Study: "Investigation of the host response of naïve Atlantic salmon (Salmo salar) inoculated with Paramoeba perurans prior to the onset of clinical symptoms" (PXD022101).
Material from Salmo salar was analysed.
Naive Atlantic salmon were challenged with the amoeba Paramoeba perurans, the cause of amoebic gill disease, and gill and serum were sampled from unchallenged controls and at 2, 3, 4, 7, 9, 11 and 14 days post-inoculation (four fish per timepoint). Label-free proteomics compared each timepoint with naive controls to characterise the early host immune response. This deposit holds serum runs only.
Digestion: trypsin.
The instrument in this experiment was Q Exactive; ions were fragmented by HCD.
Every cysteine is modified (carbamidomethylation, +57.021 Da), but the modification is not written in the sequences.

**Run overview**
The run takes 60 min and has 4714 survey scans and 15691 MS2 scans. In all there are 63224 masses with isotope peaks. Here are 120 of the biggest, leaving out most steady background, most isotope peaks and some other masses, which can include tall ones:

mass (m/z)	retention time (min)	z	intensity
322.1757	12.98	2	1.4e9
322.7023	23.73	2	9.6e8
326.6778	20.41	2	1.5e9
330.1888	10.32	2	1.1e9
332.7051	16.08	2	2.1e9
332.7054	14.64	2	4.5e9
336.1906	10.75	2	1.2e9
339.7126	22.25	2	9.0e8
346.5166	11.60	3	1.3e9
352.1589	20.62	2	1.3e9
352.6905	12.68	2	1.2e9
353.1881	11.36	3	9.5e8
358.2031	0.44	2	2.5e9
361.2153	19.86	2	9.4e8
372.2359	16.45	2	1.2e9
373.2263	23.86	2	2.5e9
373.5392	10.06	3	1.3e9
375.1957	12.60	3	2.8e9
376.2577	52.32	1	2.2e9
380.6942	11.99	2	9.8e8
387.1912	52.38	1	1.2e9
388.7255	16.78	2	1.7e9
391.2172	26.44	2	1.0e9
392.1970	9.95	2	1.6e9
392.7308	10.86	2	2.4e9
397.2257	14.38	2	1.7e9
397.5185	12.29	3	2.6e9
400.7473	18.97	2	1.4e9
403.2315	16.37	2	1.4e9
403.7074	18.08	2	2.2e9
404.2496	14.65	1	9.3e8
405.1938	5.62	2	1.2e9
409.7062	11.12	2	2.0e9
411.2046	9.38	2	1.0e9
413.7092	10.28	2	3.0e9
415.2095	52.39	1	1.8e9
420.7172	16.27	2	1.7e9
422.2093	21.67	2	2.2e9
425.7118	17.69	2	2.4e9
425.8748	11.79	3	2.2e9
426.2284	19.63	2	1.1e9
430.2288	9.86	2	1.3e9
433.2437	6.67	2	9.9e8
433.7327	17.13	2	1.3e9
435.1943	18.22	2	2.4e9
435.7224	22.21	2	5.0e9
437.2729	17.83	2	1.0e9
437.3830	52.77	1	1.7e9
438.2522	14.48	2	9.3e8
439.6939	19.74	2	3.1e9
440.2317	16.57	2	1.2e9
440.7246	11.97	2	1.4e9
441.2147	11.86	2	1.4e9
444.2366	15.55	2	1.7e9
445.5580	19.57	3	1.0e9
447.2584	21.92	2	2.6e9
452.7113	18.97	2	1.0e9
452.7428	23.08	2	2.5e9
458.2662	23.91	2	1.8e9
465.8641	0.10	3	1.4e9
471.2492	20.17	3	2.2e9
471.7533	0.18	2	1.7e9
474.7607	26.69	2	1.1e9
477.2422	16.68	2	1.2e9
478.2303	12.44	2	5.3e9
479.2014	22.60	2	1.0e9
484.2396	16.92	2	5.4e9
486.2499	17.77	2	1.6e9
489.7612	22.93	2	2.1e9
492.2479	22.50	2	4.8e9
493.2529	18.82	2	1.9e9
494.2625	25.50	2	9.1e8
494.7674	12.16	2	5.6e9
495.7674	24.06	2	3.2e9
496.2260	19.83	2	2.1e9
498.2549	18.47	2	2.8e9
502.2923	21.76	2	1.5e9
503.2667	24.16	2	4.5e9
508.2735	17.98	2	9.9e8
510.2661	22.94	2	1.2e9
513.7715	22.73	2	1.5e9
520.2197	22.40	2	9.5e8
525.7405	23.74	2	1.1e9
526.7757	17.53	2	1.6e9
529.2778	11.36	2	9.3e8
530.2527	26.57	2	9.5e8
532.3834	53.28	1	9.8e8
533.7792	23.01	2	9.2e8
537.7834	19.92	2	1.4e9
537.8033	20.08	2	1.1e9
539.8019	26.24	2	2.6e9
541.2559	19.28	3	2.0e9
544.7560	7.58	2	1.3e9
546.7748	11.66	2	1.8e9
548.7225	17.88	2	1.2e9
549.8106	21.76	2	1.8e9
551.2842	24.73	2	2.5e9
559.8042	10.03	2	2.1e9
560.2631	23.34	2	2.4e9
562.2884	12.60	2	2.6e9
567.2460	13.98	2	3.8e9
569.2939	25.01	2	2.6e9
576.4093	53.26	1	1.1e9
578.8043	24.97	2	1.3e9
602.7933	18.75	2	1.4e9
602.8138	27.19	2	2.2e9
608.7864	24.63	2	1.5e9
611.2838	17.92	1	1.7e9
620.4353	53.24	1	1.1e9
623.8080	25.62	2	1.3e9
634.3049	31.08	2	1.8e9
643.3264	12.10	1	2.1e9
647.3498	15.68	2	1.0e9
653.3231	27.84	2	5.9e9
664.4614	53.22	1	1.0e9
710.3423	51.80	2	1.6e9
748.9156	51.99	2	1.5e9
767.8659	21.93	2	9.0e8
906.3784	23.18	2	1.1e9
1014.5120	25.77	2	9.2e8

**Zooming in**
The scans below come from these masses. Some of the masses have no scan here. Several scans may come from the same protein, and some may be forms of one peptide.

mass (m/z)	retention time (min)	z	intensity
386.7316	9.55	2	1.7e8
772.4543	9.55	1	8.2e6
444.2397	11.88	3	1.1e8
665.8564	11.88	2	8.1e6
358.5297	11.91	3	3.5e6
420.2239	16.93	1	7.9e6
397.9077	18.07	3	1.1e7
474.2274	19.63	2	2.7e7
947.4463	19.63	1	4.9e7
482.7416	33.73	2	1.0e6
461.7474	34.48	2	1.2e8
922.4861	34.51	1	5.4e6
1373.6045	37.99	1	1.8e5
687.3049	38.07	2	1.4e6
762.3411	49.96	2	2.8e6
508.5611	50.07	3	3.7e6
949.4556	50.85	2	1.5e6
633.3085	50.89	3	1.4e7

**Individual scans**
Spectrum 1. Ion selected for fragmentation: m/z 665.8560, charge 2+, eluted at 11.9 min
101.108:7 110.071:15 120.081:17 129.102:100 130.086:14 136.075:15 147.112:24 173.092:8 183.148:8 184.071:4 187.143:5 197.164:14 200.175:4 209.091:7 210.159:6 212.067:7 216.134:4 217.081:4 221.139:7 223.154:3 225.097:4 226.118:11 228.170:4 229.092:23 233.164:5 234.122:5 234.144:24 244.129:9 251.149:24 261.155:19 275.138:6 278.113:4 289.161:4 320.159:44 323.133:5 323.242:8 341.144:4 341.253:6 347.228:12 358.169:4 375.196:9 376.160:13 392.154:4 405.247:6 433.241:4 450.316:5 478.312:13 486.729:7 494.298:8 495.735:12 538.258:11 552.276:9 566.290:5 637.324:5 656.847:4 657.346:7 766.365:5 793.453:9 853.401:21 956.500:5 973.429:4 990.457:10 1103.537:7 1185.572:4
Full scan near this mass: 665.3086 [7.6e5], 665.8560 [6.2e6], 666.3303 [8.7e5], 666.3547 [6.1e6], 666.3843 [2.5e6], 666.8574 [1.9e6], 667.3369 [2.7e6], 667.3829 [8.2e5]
Ranking:
* KVLHSEVYNNK	99%
Fragment ions: {"a1+": 101.11, "immonium H": 110.07, "y1-H2O+": 129.10, "y1-NH3+": 130.09, "immonium Y": 136.08, "y1+": 147.11, "a2+": 200.18, "b2-H2O+": 210.16, "b2+": 228.17, "y2-NH3+": 244.13, "y2+": 261.16, "b3-H2O+": 323.24, "b3+": 341.25, "y3-NH3+": 358.17, "y3+": 375.20, "int(YNN)": 392.15, "a4+": 450.32, "b4+": 478.31, "y8-H2O++": 486.73, "y8++": 495.74, "y4+": 538.26, "y9++": 552.28, "y5+": 637.32, "p-H2O++": 656.85, "p-NH3++": 657.35, "y6+": 766.37, "b7+": 793.45, "y7+": 853.40, "y8-NH3+": 973.43, "y8+": 990.46, "y9+": 1103.54}

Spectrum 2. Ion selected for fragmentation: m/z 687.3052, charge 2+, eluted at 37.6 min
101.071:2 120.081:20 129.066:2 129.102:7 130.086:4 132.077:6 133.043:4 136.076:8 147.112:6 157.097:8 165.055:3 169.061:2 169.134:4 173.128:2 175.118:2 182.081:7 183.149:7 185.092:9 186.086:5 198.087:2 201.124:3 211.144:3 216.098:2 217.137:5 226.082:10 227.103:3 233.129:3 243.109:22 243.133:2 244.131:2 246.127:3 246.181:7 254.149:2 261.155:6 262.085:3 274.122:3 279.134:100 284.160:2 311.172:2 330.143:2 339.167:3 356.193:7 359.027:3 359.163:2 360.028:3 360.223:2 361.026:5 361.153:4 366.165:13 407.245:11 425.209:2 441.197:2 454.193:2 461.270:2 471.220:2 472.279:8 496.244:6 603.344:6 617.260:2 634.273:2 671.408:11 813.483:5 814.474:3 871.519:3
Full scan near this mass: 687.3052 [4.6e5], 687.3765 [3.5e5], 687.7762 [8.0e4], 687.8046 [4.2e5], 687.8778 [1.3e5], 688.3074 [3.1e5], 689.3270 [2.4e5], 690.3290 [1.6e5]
Ranking:
* NQIDYTCISPY	99%
Fragment ions: {"immonium Q": 101.07, "immonium C(cam)": 133.04, "immonium Y": 136.08, "int(SP-CO)": 157.10, "int(IS-CO)": 173.13, "y1+": 182.08, "int(SP)": 185.09, "int(IS)": 201.12, "b2-NH3+": 226.08, "b2+": 243.11, "int(CI-CO)": 246.13, "int(TC)": 262.09, "int(CI)": 274.12, "y2+": 279.13, "b3-NH3+": 339.17, "b3+": 356.19, "int(CIS)": 361.15, "y3+": 366.17, "b4-NH3+": 454.19, "b4+": 471.22, "b5-NH3+": 617.26}

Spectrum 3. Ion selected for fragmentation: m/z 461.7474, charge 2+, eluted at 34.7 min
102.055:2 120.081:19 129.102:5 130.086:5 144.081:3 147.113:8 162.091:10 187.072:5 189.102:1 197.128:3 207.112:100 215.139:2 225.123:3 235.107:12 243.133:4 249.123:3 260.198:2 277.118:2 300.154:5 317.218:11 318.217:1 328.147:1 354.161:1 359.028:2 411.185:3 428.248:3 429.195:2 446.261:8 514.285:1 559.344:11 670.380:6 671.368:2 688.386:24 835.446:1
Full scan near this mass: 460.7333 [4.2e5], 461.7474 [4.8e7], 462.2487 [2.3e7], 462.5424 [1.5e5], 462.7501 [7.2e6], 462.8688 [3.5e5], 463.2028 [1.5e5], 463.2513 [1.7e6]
Ranking:
* SFEIEGLK	99%
Fragment ions: {"immonium E": 102.06, "immonium F": 120.08, "y1-H2O+": 129.10, "y1-NH3+": 130.09, "y1+": 147.11, "int(EG)": 187.07, "a2+": 207.11, "int(EI-CO)": 215.14, "int(EI-H2O)": 225.12, "b2+": 235.11, "int(EI)": 243.13, "int(FE-CO)": 249.12, "y2+": 260.20, "int(FE)": 277.12, "int(IEG)": 300.15, "y3+": 317.22, "y4-H2O+": 428.25, "int(EIEG)": 429.20, "y4+": 446.26, "y5+": 559.34, "y6-H2O+": 670.38, "y6+": 688.39}

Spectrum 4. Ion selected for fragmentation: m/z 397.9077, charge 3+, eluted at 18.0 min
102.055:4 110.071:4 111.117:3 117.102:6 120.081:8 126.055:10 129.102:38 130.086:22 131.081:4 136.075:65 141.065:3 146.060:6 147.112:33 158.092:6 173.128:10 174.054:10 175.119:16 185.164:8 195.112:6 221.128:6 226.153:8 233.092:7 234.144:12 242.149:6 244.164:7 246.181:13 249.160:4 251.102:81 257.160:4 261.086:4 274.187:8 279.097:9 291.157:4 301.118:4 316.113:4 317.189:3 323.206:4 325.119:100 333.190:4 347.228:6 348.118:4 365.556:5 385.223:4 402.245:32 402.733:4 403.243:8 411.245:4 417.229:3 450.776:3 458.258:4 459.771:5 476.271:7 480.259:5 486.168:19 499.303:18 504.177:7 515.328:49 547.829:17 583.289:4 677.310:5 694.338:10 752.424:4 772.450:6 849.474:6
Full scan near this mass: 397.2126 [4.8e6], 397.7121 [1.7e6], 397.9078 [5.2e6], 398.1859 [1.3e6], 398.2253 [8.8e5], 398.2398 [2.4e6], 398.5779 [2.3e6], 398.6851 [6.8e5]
Ranking:
* PPPKVENAIVK	99%
Fragment ions: {"immonium E": 102.06, "y1-H2O+": 129.10, "y1-NH3+": 130.09, "y1+": 147.11, "b2+": 195.11, "y2+": 246.18, "y10+++": 365.56, "b4-H2O+": 402.25, "b8++": 417.23, "y8++": 450.78, "y9++": 499.30, "y10++": 547.83, "y7+": 772.45}

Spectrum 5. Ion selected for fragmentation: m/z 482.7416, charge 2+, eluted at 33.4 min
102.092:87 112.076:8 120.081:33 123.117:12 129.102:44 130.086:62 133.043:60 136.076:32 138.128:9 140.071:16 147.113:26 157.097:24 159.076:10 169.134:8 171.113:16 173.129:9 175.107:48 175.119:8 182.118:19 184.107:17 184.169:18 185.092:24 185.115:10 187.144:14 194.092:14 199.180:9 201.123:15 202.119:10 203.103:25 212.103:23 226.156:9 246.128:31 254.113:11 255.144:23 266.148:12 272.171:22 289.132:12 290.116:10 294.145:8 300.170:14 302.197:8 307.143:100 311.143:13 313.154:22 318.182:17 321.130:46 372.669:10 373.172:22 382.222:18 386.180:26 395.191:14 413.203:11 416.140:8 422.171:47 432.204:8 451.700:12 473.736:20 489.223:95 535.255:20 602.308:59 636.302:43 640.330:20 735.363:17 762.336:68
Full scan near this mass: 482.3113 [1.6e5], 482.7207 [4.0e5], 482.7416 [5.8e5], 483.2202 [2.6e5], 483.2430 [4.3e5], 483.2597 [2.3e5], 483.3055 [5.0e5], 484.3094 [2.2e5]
Ranking:
* QTVTIDCK	99%
Fragment ions: {"y1-H2O+": 129.10, "y1-NH3+": 130.09, "immonium C(cam)": 133.04, "y1+": 147.11, "a2+": 202.12, "b2-H2O+": 212.10, "y2-H2O+": 289.13, "y2-NH3+": 290.12, "y2+": 307.14, "b4-NH3+": 413.20, "y3+": 422.17, "p-H2O++": 473.74, "y4+": 535.26, "y5+": 636.30, "b6-H2O+": 640.33, "y6+": 735.36}
Probably co-isolated: TTCLGCPR (2+), giving y1+ 175.12, b2+ 203.10, y2+ 272.17, y3+ 432.20, y4+ 489.22, y5+ 602.31, y6+ 762.34

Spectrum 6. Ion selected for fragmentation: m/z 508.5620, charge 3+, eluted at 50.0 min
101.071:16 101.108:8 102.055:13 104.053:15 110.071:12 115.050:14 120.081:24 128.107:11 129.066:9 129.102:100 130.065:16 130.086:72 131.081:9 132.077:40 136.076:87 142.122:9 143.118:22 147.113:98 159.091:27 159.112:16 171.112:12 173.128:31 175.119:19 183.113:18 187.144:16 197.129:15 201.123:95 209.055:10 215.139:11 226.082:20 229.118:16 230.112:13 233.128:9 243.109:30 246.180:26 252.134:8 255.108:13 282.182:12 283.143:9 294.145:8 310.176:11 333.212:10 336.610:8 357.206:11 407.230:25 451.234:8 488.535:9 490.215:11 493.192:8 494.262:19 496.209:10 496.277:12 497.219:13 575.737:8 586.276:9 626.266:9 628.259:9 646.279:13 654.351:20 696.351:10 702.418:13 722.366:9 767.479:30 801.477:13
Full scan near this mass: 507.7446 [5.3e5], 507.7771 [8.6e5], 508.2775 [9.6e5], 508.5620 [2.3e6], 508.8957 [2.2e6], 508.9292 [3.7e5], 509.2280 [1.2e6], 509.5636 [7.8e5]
Ranking:
* NQIDYTCISPYK with a sodium ion in place of a proton (+21.982 Da) (unlocalised)	90%
Fragment ions: {"immonium Q": 101.07, "immonium K": 101.11, "y1-H2O+": 129.10, "y1-NH3+": 130.09, "immonium Y": 136.08, "y1+": 147.11, "b2-NH3+": 226.08, "b2+": 243.11, "y2+": 310.18, "y3+": 407.23, "y4+": 494.26}

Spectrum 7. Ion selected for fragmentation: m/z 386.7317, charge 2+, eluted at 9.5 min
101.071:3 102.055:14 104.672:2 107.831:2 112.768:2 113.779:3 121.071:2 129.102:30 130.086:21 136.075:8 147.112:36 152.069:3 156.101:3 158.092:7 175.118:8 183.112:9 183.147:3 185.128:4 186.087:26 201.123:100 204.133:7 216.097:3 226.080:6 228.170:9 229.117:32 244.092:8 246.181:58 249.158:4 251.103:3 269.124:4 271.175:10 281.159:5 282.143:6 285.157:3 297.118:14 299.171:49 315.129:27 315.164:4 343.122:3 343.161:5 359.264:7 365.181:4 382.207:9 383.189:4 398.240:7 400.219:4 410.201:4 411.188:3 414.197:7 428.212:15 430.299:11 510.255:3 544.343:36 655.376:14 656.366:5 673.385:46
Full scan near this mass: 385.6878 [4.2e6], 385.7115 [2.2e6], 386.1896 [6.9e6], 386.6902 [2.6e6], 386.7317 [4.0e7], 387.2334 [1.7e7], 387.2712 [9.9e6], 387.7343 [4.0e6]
Ranking:
* VENAIVK	99%
Fragment ions: {"immonium E": 102.06, "y1-H2O+": 129.10, "y1-NH3+": 130.09, "y1+": 147.11, "int(NA-CO)": 158.09, "int(AI)": 185.13, "int(NA)": 186.09, "a2+": 201.12, "int(EN-CO)": 216.10, "int(EN-H2O)": 226.08, "y2-H2O+": 228.17, "b2+": 229.12, "int(EN)": 244.09, "y2+": 246.18, "int(ENA-H2O)": 297.12, "int(NAI)": 299.17, "int(ENA)": 315.13, "a3+": 315.16, "b3+": 343.16, "y3+": 359.26, "int(NAIV)": 398.24, "b4+": 414.20, "int(ENAI)": 428.21, "y4+": 430.30, "b5-NH3+": 510.26, "y5+": 544.34, "y6-H2O+": 655.38, "y6+": 673.39}

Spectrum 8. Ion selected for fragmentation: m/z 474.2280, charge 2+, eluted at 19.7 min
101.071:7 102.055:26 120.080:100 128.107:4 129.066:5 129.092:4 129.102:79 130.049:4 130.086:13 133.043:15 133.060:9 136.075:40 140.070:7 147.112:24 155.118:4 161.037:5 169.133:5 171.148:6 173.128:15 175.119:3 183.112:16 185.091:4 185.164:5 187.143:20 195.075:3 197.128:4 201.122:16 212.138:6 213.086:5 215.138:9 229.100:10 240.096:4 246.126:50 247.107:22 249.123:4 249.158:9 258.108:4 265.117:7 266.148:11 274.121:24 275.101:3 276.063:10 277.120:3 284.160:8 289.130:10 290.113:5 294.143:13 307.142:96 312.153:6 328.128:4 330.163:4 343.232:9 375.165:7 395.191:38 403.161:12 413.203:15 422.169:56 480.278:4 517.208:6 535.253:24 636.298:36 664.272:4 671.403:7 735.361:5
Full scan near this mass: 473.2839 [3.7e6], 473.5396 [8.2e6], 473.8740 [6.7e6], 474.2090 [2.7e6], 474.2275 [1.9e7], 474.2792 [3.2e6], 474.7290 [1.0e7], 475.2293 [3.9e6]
Compared with scan 5, the neutral mass is about 17.03 Da lighter. Shared peaks include that scan's y1+, y2+, y3+, y4+, y5+ and y6+.
Ranking:
* (pyro)-QTVTIDCK	99%
Fragment ions: {"immonium Q": 101.07, "y1-H2O+": 129.10, "y1-NH3+": 130.09, "immonium C(cam)": 133.04, "y1+": 147.11, "a2+": 185.09, "b2-H2O+": 195.08, "b2+": 213.09, "a3+": 284.16, "y2-H2O+": 289.13, "y2-NH3+": 290.11, "b3-H2O+": 294.14, "y2+": 307.14, "b3+": 312.15, "int(TID)": 330.16, "b4-H2O+": 395.19, "b4+": 413.20, "y3+": 422.17, "y4+": 535.25, "y5+": 636.30, "y6+": 735.36}

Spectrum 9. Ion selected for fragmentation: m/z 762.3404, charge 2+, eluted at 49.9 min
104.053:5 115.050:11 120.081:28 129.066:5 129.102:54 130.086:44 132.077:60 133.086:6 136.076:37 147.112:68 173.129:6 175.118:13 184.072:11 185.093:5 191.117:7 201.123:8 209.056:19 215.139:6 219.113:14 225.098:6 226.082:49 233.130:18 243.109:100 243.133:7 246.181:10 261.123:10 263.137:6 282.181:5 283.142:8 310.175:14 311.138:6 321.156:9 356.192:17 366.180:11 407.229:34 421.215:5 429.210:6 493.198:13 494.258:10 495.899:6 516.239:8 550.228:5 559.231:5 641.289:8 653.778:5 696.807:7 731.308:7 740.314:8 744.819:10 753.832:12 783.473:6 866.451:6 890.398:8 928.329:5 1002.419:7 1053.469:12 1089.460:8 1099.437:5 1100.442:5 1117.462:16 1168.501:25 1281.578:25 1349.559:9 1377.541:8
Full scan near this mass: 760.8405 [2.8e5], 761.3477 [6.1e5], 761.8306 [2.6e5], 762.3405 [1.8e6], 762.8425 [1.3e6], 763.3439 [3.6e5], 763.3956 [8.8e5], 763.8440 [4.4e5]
Same neutral mass as scan 6, in a different charge state and at about the same time. Shared peaks include scan 6's b2+, y1+, y2+, y3+ and y4+.
Ranking:
* NQIDYTCISPYK with a sodium ion in place of a proton (+21.982 Da) (unlocalised)	90%
Fragment ions: {"y1-H2O+": 129.10, "y1-NH3+": 130.09, "immonium Y": 136.08, "y1+": 147.11, "int(IS-CO)": 173.13, "int(SP)": 185.09, "int(IS)": 201.12, "b2-H2O+": 225.10, "b2-NH3+": 226.08, "int(PY-CO)": 233.13, "b2+": 243.11, "int(PY)": 261.12, "y2+": 310.18, "b3+": 356.19, "y3+": 407.23, "b4+": 493.20, "y4+": 494.26, "y8++": 516.24, "y10++": 641.29, "y11-NH3++": 696.81, "p-NH3++": 753.83, "a9+": 1089.46, "b9-H2O+": 1099.44, "b9-NH3+": 1100.44, "b9+": 1117.46, "y9+": 1168.50, "y10+": 1281.58}

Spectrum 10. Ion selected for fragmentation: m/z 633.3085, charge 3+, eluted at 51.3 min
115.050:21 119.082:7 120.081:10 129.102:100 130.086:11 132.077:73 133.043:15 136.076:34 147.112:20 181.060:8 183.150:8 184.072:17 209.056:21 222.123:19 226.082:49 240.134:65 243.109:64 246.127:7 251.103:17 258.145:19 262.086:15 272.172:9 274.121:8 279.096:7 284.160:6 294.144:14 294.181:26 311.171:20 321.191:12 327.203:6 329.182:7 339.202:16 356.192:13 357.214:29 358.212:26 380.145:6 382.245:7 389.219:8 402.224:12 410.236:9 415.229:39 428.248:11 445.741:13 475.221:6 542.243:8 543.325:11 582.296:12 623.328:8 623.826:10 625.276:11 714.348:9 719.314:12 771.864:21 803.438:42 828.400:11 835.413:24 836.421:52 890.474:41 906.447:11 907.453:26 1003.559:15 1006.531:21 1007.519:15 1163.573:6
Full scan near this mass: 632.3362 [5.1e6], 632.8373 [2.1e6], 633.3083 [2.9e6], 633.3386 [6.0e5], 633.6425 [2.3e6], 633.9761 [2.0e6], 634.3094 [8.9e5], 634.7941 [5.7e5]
Compared with scan 2, this peptide measures about 524.31 Da heavier. Recurring here: that scan's b2+ and b3+. Shifted by that mass: scan 2's y2+ to 803.44 (y8+ here), y3+ to 890.47 (y9+ here).
Ranking:
* NQIDYTCISPYKGPGGK	99%
Fragment ions: {"y1-H2O+": 129.10, "y1-NH3+": 130.09, "immonium C(cam)": 133.04, "immonium Y": 136.08, "y1+": 147.11, "b2-NH3+": 226.08, "b2+": 243.11, "b3+": 356.19, "y4+": 358.21, "int(DYT)": 380.15, "int(PYK)": 389.22, "y8++": 402.22, "y5+": 415.23, "y9++": 445.74, "y6+": 543.33, "y11++": 582.30, "y13++": 714.35, "y14++": 771.86, "y8+": 803.44, "y15++": 828.40, "y9+": 890.47, "y10+": 1003.56, "y11+": 1163.57}

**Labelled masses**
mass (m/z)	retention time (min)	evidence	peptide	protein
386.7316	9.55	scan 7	VENAIVK	Complement factor H (A0ABM3CBC1)
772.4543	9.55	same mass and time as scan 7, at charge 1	VENAIVK	Complement factor H (A0ABM3CBC1)
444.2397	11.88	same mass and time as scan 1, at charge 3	KVLHSEVYNNK	Complement factor H (A0ABM3CBC1)
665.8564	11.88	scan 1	KVLHSEVYNNK	Complement factor H (A0ABM3CBC1)
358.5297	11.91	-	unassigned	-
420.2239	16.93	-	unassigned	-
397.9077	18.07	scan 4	PPPKVENAIVK	Complement factor H (A0ABM3CBC1)
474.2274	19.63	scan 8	(pyro)-QTVTIDCK	Complement factor H (A0ABM3CBC1)
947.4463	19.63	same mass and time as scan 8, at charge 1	(pyro)-QTVTIDCK	Complement factor H (A0ABM3CBC1)
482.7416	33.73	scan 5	QTVTIDCK	Complement factor H (A0ABM3CBC1)
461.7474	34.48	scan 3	SFEIEGLK	Complement factor H (A0ABM3CBC1)
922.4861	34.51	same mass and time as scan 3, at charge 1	SFEIEGLK	Complement factor H (A0ABM3CBC1)
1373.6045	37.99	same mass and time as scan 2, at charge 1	NQIDYTCISPY	Complement factor H (A0ABM3CBC1)
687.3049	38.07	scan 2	NQIDYTCISPY	Complement factor H (A0ABM3CBC1)
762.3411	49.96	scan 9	NQIDYTCISPYK and a sodium ion in place of a proton (+21.982 Da), position not fixed by the fragments	Complement factor H (A0ABM3CBC1)
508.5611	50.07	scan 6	NQIDYTCISPYK, carrying a sodium ion in place of a proton (+21.982 Da) at an undetermined site	Complement factor H (A0ABM3CBC1)
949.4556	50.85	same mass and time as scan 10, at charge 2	NQIDYTCISPYKGPGGK	Complement factor H (A0ABM3CBC1)
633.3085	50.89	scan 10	NQIDYTCISPYKGPGGK	Complement factor H (A0ABM3CBC1)

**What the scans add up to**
- Scans 1, 2, 3, 4, 5, 6, 7, 8, 9 and 10: 8 peptides of Complement factor H (LOC106595673, A0ABM3CBC1). These scans cover residues 531-549, 582-592, 612-619 and 663-679 of its 825 residues.